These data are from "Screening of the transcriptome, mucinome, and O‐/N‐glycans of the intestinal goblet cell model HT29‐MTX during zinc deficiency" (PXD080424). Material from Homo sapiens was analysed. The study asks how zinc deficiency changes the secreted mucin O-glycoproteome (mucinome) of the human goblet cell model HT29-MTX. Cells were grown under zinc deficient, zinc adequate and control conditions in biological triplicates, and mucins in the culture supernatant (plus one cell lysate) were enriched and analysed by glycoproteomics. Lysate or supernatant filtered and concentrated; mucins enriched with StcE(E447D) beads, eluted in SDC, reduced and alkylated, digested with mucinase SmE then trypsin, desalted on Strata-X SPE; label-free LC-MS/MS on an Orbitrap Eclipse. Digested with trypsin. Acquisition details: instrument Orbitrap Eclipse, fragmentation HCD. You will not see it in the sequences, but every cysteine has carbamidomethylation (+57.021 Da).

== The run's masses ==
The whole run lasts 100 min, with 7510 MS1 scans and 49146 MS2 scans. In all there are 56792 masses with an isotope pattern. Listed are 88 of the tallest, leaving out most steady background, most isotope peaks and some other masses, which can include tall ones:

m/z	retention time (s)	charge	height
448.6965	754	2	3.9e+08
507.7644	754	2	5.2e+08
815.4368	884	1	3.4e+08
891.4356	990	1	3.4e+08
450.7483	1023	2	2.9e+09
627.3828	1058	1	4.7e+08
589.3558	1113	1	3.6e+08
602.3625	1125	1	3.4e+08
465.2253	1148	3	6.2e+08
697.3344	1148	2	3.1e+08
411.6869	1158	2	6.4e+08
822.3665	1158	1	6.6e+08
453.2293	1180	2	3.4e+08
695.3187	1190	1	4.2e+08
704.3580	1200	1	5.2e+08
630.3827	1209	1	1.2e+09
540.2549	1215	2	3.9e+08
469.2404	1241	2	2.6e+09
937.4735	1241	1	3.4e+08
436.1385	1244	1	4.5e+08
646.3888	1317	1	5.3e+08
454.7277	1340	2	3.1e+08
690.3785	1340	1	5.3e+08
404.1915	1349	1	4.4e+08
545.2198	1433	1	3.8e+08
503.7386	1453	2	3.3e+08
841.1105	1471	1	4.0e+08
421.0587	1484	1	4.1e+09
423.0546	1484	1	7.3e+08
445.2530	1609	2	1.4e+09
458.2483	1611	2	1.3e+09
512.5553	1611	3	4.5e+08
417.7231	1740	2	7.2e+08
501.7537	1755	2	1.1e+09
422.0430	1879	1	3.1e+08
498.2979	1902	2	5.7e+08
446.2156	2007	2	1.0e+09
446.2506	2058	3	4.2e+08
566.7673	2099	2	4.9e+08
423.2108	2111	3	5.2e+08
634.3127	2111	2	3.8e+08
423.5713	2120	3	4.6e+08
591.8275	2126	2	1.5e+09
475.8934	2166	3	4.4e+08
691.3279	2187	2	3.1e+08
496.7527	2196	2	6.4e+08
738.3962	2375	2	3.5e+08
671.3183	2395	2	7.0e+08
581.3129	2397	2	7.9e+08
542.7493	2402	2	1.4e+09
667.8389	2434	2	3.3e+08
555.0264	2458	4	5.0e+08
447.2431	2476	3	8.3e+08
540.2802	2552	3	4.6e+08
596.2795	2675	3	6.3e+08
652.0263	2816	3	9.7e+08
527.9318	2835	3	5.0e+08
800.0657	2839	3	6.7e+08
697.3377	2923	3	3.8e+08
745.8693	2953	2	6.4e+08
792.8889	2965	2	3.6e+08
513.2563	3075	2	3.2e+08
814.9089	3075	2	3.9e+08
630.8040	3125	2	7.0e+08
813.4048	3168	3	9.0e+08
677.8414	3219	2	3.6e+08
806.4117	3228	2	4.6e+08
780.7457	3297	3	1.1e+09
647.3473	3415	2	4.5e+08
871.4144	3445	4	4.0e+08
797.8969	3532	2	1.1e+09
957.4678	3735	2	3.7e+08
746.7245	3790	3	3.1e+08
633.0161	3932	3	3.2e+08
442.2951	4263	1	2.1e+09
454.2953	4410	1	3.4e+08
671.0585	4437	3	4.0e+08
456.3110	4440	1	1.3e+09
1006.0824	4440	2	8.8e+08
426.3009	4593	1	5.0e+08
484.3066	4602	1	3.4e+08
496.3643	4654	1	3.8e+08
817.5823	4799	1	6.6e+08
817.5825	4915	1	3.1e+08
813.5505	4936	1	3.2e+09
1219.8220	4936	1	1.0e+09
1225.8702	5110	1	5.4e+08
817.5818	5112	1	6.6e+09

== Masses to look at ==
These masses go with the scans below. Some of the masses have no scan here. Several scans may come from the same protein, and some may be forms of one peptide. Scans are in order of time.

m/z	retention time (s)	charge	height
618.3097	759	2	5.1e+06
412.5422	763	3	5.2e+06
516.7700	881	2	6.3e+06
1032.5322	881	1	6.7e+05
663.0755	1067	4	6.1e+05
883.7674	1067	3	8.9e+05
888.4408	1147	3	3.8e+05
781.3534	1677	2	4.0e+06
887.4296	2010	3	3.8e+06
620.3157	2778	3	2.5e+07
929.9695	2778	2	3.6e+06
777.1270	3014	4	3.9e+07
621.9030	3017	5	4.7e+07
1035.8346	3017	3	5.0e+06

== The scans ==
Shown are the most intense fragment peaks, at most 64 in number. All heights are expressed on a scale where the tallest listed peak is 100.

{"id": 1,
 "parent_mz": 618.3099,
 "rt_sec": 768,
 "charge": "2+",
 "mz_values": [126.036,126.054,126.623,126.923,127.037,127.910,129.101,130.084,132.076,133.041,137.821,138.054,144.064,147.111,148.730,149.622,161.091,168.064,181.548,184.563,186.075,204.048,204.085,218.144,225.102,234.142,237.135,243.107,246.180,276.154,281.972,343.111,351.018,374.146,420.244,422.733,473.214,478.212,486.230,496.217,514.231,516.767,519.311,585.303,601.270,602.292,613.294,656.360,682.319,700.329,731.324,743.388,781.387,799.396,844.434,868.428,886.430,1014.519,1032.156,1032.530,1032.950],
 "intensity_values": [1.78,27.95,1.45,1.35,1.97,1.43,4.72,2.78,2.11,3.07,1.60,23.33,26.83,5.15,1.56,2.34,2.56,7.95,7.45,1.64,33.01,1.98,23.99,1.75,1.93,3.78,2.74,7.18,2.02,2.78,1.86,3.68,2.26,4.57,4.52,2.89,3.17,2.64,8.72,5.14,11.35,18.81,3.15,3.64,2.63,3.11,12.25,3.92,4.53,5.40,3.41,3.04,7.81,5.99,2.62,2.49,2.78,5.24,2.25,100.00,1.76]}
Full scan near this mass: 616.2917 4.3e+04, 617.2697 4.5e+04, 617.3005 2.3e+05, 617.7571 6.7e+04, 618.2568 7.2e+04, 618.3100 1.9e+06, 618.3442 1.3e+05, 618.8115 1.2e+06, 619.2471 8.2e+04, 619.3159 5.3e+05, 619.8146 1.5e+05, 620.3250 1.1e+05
Ion assignments: 147.111 y1; 234.142 y2; 420.244 y4; 519.311 y5; 656.360 y6; 422.733 y8^2; 514.231 b5; 613.294 b6; 700.329 b7; 799.396 b8; 886.430 b9; 129.101 y1-H2O; 130.084 y1-NH3; 496.217 b5-H2O; 682.319 b7-H2O; 781.387 b8-H2O; 868.428 b9-H2O; 161.091 a2; 486.230 a5; 585.303 a6; 138.054 oxonium HexNAc fragment; 144.064 oxonium HexNAc fragment; 168.064 oxonium HexNAc-2H2O; 186.075 oxonium HexNAc-H2O; 204.085 oxonium HexNAc; 516.767 Y0^2; 1032.530 Y0; 237.135 internal-HV
Candidates: {"TSTSHVSVSK plus O-linked sugar of composition HexNAc1 (+203.079 Da), site not determined": "high"}
Source protein: Mucin-5AC (MUC5AC, P98088)

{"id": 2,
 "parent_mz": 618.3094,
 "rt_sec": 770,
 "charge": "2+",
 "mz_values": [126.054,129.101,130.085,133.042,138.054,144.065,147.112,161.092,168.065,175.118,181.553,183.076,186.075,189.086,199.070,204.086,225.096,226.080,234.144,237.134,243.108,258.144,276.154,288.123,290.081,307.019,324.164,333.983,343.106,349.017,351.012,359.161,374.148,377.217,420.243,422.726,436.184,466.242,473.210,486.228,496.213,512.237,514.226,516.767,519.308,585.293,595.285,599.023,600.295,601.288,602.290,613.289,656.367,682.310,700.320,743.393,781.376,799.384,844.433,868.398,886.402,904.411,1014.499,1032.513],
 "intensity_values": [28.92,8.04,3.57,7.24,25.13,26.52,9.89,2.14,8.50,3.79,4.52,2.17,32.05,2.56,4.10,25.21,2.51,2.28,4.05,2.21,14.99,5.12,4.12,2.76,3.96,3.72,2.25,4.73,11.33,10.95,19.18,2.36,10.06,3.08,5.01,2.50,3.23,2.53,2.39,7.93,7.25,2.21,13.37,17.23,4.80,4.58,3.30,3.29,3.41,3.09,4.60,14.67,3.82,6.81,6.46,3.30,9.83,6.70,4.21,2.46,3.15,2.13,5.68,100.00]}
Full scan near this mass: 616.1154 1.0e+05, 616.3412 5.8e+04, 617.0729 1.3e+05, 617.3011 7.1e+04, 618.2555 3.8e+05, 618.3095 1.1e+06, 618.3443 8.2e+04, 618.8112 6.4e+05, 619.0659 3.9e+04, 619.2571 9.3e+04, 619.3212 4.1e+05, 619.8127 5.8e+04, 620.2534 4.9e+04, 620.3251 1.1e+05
Ion assignments: 147.112 y1; 234.144 y2; 420.243 y4; 519.308 y5; 656.367 y6; 743.393 y7; 422.726 y8^2; 466.242 y9^2; 189.086 b2; 514.226 b5; 613.289 b6; 700.320 b7; 799.384 b8; 129.101 y1-H2O; 130.085 y1-NH3; 496.213 b5-H2O; 595.285 b6-H2O; 682.310 b7-H2O; 781.376 b8-H2O; 161.092 a2; 486.228 a5; 585.293 a6; 138.054 oxonium HexNAc fragment; 144.065 oxonium HexNAc fragment; 168.065 oxonium HexNAc-2H2O; 186.075 oxonium HexNAc-H2O; 204.086 oxonium HexNAc; 516.767 Y0^2; 1032.513 Y0; 225.096 internal-SH; 237.134 internal-HV; 324.164 internal-SHV
Candidates: {"TSTSHVSVSK + O-linked sugar of composition HexNAc1 (+203.079 Da) (site open)": "high"}
Source protein: Mucin-5AC (MUC5AC, P98088)

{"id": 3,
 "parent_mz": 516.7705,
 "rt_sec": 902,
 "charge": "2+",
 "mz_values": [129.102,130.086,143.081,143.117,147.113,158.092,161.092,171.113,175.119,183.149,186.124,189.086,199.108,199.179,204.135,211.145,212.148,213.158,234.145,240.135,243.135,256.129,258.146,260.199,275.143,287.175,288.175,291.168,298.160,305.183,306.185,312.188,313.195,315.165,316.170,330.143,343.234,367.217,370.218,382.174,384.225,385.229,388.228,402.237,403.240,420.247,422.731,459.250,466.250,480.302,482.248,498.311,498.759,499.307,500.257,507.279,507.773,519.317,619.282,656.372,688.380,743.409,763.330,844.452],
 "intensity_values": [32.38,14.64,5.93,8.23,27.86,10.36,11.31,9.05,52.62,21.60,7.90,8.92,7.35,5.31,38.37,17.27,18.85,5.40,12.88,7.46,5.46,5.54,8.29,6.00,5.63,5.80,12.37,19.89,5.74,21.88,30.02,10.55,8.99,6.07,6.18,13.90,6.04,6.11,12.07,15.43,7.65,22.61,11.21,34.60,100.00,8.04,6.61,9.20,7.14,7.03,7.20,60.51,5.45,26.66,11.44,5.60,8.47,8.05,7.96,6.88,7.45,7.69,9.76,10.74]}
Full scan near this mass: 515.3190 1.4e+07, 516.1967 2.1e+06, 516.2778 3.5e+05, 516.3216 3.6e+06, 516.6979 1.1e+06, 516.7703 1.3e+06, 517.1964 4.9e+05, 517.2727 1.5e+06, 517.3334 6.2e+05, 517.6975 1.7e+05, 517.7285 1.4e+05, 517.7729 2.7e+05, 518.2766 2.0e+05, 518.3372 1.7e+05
Ion assignments: 147.113 y1; 234.145 y2; 420.247 y4; 519.317 y5; 656.372 y6; 743.409 y7; 844.452 y8; 422.731 y8^2; 466.250 y9^2; 189.086 b2; 129.102 y1-H2O; 130.086 y1-NH3; 402.237 y4-H2O; 161.092 a2; 507.773 prec-H2O^2
Candidates: {"TSTSHVSVSK": "very high"}
Source protein: Mucin-5AC (MUC5AC, P98088)

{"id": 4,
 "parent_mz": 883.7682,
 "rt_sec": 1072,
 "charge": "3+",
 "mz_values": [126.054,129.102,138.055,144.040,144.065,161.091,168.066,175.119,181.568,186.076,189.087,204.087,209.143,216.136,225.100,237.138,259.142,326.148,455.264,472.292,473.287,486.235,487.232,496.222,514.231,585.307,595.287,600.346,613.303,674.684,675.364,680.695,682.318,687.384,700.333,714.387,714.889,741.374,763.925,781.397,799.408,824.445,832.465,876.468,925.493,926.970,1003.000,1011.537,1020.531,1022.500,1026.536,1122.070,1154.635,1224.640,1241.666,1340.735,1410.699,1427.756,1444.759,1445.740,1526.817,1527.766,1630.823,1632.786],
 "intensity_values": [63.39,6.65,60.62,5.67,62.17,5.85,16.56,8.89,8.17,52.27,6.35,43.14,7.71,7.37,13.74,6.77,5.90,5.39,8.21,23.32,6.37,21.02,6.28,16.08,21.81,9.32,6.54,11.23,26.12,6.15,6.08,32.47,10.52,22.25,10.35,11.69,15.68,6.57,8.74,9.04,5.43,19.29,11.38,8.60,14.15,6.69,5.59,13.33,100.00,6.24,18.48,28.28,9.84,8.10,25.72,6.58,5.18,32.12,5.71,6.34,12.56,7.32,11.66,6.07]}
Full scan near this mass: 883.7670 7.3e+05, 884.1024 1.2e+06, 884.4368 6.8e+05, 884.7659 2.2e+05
Ion assignments: 175.119 y1; 472.292 y4; 600.346 y5; 687.384 y6; 824.445 y7; 925.493 y8; 1026.536 y9; 1154.635 y10; 1241.666 y11; 1340.735 y12; 1427.756 y13; 714.387 y13^2; 1526.817 y14; 763.925 y14^2; 189.087 b2; 514.231 b5; 613.303 b6; 700.333 b7; 799.408 b8; 259.142 y2-NH3; 455.264 y4-NH3; 1224.640 y11-NH3; 496.222 b5-H2O; 595.287 b6-H2O; 682.318 b7-H2O; 781.397 b8-H2O; 161.091 a2; 486.235 a5; 585.307 a6; 138.055 oxonium HexNAc fragment; 144.065 oxonium HexNAc fragment; 168.066 oxonium HexNAc-2H2O; 186.076 oxonium HexNAc-H2O; 204.087 oxonium HexNAc; 680.695 Y0^3; 1020.531 Y0^2; 1122.070 Y1^2; 209.143 internal-HV-CO; 216.136 internal-SK; 225.100 internal-SH; 237.138 internal-HV; 326.148 internal-TSH; 714.889 y13^2 M+1
Candidates: {"TSTSHVSVSKTTHSQPVTR + O-linked sugar of composition HexNAc3 (+609.238 Da) (site open)": "high"}
Source protein: Mucin-5AC (MUC5AC, P98088)

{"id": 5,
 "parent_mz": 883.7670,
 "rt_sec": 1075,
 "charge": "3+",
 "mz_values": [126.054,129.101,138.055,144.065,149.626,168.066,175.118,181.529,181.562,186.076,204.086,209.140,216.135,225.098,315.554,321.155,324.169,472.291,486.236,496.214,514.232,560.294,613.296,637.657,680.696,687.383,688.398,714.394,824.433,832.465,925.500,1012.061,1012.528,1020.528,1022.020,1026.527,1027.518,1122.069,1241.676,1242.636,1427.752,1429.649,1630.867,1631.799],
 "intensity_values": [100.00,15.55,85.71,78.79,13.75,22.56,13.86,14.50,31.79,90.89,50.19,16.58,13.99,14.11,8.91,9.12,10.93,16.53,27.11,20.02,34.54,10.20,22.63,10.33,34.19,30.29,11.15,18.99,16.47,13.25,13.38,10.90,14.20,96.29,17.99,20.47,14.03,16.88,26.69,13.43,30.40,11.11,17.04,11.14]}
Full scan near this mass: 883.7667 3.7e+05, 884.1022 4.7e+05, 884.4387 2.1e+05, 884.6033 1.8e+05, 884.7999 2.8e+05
Ion assignments: 175.118 y1; 472.291 y4; 687.383 y6; 824.433 y7; 925.500 y8; 1026.527 y9; 1241.676 y11; 1427.752 y13; 714.394 y13^2; 514.232 b5; 613.296 b6; 496.214 b5-H2O; 486.236 a5; 138.055 oxonium HexNAc fragment; 144.065 oxonium HexNAc fragment; 168.066 oxonium HexNAc-2H2O; 186.076 oxonium HexNAc-H2O; 204.086 oxonium HexNAc; 680.696 Y0^3; 1020.528 Y0^2; 1122.069 Y1^2; 216.135 internal-SK; 225.098 internal-SH; 324.169 internal-SHV
Candidates: {"TSTSHVSVSKTTHSQPVTR, carrying O-linked sugar of composition HexNAc3 (+609.238 Da) at an undetermined site": "high"}
Source protein: Mucin-5AC (MUC5AC, P98088)

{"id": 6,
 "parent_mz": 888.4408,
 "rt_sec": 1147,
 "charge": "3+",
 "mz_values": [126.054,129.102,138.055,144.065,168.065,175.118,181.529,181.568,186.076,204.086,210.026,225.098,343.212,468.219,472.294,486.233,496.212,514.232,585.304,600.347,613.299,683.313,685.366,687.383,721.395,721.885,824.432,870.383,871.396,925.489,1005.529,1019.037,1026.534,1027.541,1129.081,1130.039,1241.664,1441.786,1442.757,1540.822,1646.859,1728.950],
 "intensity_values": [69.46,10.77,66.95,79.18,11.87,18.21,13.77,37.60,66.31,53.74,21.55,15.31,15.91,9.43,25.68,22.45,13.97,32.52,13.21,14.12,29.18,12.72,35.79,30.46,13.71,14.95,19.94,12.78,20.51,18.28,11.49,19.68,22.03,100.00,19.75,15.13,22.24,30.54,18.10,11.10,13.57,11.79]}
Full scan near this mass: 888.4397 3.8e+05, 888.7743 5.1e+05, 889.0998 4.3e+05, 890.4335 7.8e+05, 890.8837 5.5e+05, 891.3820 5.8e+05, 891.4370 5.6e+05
Ion assignments: 175.118 y1; 472.294 y4; 600.347 y5; 687.383 y6; 824.432 y7; 925.489 y8; 1026.534 y9; 1241.664 y11; 1441.786 y13; 721.395 y13^2; 1540.822 y14; 514.232 b5; 613.299 b6; 496.212 b5-H2O; 486.233 a5; 585.304 a6; 138.055 oxonium HexNAc fragment; 144.065 oxonium HexNAc fragment; 168.065 oxonium HexNAc-2H2O; 186.076 oxonium HexNAc-H2O; 204.086 oxonium HexNAc; 685.366 Y0^3; 1027.541 Y0^2; 1129.081 Y1^2; 225.098 internal-SH
Candidates: {"TSTSHVSISKTTHSQPVTR with O-linked sugar of composition HexNAc3 (+609.238 Da); the site is not settled": "high"}
Source protein: Mucin-5AC (MUC5AC, P98088)

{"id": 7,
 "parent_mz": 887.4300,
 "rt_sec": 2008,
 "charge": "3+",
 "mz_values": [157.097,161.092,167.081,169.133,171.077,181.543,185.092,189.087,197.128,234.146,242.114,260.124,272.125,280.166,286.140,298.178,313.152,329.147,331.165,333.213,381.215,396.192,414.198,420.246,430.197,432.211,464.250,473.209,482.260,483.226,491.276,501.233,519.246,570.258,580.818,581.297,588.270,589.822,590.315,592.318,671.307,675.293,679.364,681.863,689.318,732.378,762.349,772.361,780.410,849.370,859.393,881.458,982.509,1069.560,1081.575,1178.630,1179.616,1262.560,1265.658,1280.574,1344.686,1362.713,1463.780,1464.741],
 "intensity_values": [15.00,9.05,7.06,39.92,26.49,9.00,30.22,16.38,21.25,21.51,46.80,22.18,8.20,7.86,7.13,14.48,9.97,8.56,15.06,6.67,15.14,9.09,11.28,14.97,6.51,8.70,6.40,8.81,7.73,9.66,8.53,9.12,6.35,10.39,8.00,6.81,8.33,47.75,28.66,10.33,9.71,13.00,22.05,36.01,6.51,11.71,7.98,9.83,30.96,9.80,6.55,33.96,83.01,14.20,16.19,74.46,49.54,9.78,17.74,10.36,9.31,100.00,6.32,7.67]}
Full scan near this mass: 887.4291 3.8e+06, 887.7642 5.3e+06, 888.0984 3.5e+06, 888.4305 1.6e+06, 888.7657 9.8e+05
Ion assignments: 234.146 y2; 333.213 y3; 420.246 y4; 491.276 y5; 679.364 y7; 780.410 y8; 881.458 y9; 982.509 y10; 1081.575 y11; 1178.630 y12; 589.822 y12^2; 1265.658 y13; 1362.713 y14; 681.863 y14^2; 1463.780 y15; 732.378 y15^2; 189.087 b2; 260.124 b3; 331.165 b4; 432.211 b5; 519.246 b6; 580.818 y12-H2O^2; 581.297 y12-NH3^2; 171.077 b2-H2O; 242.114 b3-H2O; 313.152 b4-H2O; 414.198 b5-H2O; 501.233 b6-H2O; 588.270 b7-H2O; 689.318 b8-H2O; 1280.574 b15-H2O; 161.092 a2; 157.097 internal-PS-CO; 167.081 internal-PS-H2O; 169.133 internal-PV-CO; 185.092 internal-PS; 197.128 internal-PV; 280.166 internal-PVT-H2O; 286.140 internal-TPS; 298.178 internal-PVT; 381.215 internal-PSPV; 482.260 internal-PSPVT
Candidates: {"TSAATSSTTSGSGTTPSPVTTTSTASVSK": "very high"}
Source protein: Mucin-5AC (MUC5AC, P98088)

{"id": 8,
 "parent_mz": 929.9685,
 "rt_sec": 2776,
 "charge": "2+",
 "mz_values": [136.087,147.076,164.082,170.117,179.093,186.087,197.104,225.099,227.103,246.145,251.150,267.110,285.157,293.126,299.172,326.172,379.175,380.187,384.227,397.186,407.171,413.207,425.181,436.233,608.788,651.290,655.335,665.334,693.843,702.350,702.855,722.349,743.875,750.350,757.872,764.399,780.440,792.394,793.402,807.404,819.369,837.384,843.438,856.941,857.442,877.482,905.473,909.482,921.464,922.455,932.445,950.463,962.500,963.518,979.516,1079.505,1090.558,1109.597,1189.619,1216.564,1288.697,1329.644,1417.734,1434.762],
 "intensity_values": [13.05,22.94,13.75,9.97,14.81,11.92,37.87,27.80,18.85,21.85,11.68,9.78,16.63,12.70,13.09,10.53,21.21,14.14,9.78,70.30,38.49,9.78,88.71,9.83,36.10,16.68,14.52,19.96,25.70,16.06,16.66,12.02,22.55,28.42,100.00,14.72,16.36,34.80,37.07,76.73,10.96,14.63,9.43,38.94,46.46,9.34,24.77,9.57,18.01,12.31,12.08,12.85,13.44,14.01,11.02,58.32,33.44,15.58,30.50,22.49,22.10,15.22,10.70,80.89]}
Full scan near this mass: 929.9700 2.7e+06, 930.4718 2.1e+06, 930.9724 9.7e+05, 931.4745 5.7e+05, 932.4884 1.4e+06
Ion assignments: 147.076 y1; 246.145 y2; 780.440 y7; 909.482 y8; 1109.597 y10; 1434.762 y13; 425.181 b4; 750.350 b7; 837.384 b8; 950.463 b9; 1079.505 b10; 1216.564 b11; 608.788 b11^2; 1329.644 b12; 665.334 b12^2; 693.843 b13^2; 757.872 b14^2; 807.404 b15^2; 856.941 b16^2; 1417.734 y13-NH3; 407.171 b4-H2O; 819.369 b8-H2O; 932.445 b9-H2O; 397.186 a4; 722.349 a7; 921.464 prec-NH3^2; 186.087 internal-GQ; 197.104 internal-SH-CO; 225.099 internal-SH; 227.103 internal-PE; 251.150 internal-HL; 267.110 internal-EH; 285.157 internal-GQV; 299.172 internal-LGQ; 326.172 internal-PEV; 384.227 internal-GQVV; 413.207 internal-PEVS; 436.233 internal-HLGQ; 655.335 internal-PEVSIE; 857.442 b16^2 M+1
Candidates: {"AESHPEVSIEHLGQVVQ": "very high"}
Source protein: Mucin-5AC (MUC5AC, P98088)

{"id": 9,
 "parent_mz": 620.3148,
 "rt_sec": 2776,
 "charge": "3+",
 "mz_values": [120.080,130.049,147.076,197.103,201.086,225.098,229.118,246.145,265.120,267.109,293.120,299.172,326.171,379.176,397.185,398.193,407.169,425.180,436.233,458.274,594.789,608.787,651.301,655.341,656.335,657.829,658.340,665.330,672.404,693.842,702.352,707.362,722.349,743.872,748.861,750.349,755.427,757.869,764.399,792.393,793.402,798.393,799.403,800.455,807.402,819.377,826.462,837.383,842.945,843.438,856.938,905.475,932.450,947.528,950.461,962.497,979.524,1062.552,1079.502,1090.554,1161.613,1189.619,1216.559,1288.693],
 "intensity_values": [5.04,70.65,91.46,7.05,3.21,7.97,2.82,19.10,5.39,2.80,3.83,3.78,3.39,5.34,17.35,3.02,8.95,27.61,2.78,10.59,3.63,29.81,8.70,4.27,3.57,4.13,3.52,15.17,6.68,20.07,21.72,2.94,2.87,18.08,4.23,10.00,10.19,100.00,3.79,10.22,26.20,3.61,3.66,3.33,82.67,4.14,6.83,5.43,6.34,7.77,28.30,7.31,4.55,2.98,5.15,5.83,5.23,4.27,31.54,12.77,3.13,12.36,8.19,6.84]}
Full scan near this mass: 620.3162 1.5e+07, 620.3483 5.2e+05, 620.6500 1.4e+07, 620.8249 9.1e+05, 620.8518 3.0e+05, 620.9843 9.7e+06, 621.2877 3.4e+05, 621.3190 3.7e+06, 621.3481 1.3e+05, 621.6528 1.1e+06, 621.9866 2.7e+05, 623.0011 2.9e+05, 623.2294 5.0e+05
The same neutral mass as scan 8, in a different charge state and at about the same time. The peaks in common include that scan's b11^2, b12^2, b13^2, b14^2, b15^2, b16^2, y1 and y2.
Ion assignments: 147.076 y1; 246.145 y2; 201.086 b2; 425.180 b4; 750.349 b7; 837.383 b8; 950.461 b9; 1079.502 b10; 1216.559 b11; 608.787 b11^2; 665.330 b12^2; 693.842 b13^2; 757.869 b14^2; 807.402 b15^2; 856.938 b16^2; 130.049 y1-NH3; 229.118 y2-NH3; 407.169 b4-H2O; 819.377 b8-H2O; 932.450 b9-H2O; 748.861 b14-H2O^2; 798.393 b15-H2O^2; 397.185 a4; 722.349 a7; 197.103 internal-SH-CO; 225.098 internal-SH; 267.109 internal-EH; 299.172 internal-LGQ; 326.171 internal-PEV; 436.233 internal-HLGQ
Candidates: {"AESHPEVSIEHLGQVVQ": "very high"}
Source protein: Mucin-5AC (MUC5AC, P98088)

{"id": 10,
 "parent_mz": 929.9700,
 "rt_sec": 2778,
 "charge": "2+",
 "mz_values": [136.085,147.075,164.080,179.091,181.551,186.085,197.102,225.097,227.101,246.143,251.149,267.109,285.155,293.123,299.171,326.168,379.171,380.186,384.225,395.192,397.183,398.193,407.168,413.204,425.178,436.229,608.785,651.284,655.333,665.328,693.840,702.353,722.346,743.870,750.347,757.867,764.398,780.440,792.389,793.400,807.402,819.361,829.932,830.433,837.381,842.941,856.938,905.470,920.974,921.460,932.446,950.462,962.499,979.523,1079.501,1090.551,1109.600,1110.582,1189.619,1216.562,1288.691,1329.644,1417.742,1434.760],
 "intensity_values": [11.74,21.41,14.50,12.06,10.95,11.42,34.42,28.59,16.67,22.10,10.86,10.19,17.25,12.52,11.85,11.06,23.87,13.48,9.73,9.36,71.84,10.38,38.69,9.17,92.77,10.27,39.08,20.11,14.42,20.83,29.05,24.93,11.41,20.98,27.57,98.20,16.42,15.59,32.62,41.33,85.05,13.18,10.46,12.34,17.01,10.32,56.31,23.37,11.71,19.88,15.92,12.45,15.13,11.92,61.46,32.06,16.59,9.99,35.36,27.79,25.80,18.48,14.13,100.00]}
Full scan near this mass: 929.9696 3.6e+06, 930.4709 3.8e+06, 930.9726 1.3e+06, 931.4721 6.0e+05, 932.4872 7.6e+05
The same neutral mass as scan 9, in a different charge state and at about the same time. Shared peaks include that scan's b11^2, b12^2, b13^2, b14^2, b15^2, b16^2, y1 and y2.
Ion assignments: 147.075 y1; 246.143 y2; 780.440 y7; 1109.600 y10; 1434.760 y13; 829.932 y15^2; 425.178 b4; 750.347 b7; 837.381 b8; 950.462 b9; 1079.501 b10; 1216.562 b11; 608.785 b11^2; 1329.644 b12; 665.328 b12^2; 693.840 b13^2; 757.867 b14^2; 807.402 b15^2; 856.938 b16^2; 1417.742 y13-NH3; 407.168 b4-H2O; 819.361 b8-H2O; 932.446 b9-H2O; 397.183 a4; 722.346 a7; 920.974 prec-H2O^2; 921.460 prec-NH3^2; 225.097 internal-SH; 251.149 internal-HL; 267.109 internal-EH; 285.155 internal-GQV; 299.171 internal-LGQ; 384.225 internal-GQVV; 413.204 internal-PEVS; 436.229 internal-HLGQ; 655.333 internal-PEVSIE; 830.433 y15^2 M+1
Candidates: {"AESHPEVSIEHLGQVVQ": "very high"}
Source protein: Mucin-5AC (MUC5AC, P98088)

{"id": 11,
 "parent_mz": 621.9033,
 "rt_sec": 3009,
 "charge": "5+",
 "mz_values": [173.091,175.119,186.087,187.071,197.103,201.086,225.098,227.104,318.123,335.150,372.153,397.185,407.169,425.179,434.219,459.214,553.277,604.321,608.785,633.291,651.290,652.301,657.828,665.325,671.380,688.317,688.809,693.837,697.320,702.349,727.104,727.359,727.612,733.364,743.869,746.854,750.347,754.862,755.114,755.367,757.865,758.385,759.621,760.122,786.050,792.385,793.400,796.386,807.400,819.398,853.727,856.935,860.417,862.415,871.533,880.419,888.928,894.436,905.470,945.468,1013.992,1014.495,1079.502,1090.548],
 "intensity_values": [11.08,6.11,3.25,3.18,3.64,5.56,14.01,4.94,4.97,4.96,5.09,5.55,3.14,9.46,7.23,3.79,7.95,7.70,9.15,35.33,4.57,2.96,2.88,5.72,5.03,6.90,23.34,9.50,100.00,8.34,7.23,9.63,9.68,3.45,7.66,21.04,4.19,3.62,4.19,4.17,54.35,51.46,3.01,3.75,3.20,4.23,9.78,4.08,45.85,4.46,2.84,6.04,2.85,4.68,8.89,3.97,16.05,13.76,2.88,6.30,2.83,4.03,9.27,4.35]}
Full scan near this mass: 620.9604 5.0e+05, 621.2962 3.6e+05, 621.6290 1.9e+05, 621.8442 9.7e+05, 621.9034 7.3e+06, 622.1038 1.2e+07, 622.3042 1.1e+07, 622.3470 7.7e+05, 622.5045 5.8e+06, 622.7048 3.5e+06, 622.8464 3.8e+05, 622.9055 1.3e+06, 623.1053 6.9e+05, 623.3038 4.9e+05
Against scan 10, the neutral mass is about 1246.55 Da heavier. Recurring here: scan 10's b7, b10, b11^2, b12^2, b13^2, b14^2, b15^2 and b16^2.
Ion assignments: 175.119 y1; 335.150 y2; 434.219 y3; 604.321 y5; 733.364 y6; 862.415 y7; 553.277 y9^2; 633.291 y10^2; 697.320 y11^2; 746.854 y12^2; 796.386 y13^2; 860.417 y14^2; 888.928 y15^2; 945.468 y16^2; 1013.992 y17^2; 786.050 y20^3; 894.436 y23^3; 201.086 b2; 425.179 b4; 750.347 b7; 1079.502 b10; 608.785 b11^2; 665.325 b12^2; 693.837 b13^2; 757.865 b14^2; 807.400 b15^2; 856.935 b16^2; 853.727 b23^3; 318.123 y2-NH3; 688.317 y11-H2O^2; 688.809 y11-NH3^2; 880.419 y15-NH3^2; 407.169 b4-H2O; 173.091 a2; 397.185 a4; 186.087 internal-GQ; 187.071 internal-EG; 197.103 internal-SH-CO; 225.098 internal-SH; 227.104 internal-PE; 1014.495 y17^2 M+1
Candidates: {"AESHPEVSIEHLGQVVQCSREEGLVCR": "very high"}
Source protein: Mucin-5AC (MUC5AC, P98088)

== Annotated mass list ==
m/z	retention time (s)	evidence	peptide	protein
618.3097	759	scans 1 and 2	TSTSHVSVSK with O-linked sugar of composition HexNAc1 (+203.079 Da); the site is not settled	MUC5AC
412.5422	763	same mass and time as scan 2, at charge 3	TSTSHVSVSK, carrying O-linked sugar of composition HexNAc1 (+203.079 Da) at an undetermined site	MUC5AC
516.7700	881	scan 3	TSTSHVSVSK	MUC5AC
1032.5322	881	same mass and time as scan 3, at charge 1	TSTSHVSVSK	MUC5AC
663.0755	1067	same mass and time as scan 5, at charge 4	TSTSHVSVSKTTHSQPVTR and O-linked sugar of composition HexNAc3 (+609.238 Da), position not fixed by the fragments	MUC5AC
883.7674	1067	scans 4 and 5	TSTSHVSVSKTTHSQPVTR with O-linked sugar of composition HexNAc3 (+609.238 Da) (unlocalised)	MUC5AC
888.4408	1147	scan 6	TSTSHVSISKTTHSQPVTR plus O-linked sugar of composition HexNAc3 (+609.238 Da), site not determined	MUC5AC
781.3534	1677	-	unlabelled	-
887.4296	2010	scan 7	TSAATSSTTSGSGTTPSPVTTTSTASVSK	MUC5AC
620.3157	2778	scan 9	AESHPEVSIEHLGQVVQ	MUC5AC
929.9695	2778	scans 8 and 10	AESHPEVSIEHLGQVVQ	MUC5AC
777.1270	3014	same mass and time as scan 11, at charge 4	AESHPEVSIEHLGQVVQCSREEGLVCR	MUC5AC
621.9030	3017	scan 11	AESHPEVSIEHLGQVVQCSREEGLVCR	MUC5AC
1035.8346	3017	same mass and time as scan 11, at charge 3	AESHPEVSIEHLGQVVQCSREEGLVCR	MUC5AC

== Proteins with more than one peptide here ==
- Scans 1, 2, 3, 4, 5, 6, 7, 8, 9, 10 and 11: 6 peptides of Mucin-5AC (MUC5AC, P98088). These scans cover residues 3202-3220, 3273-3299 and 3471-3518 of its 5654 residues.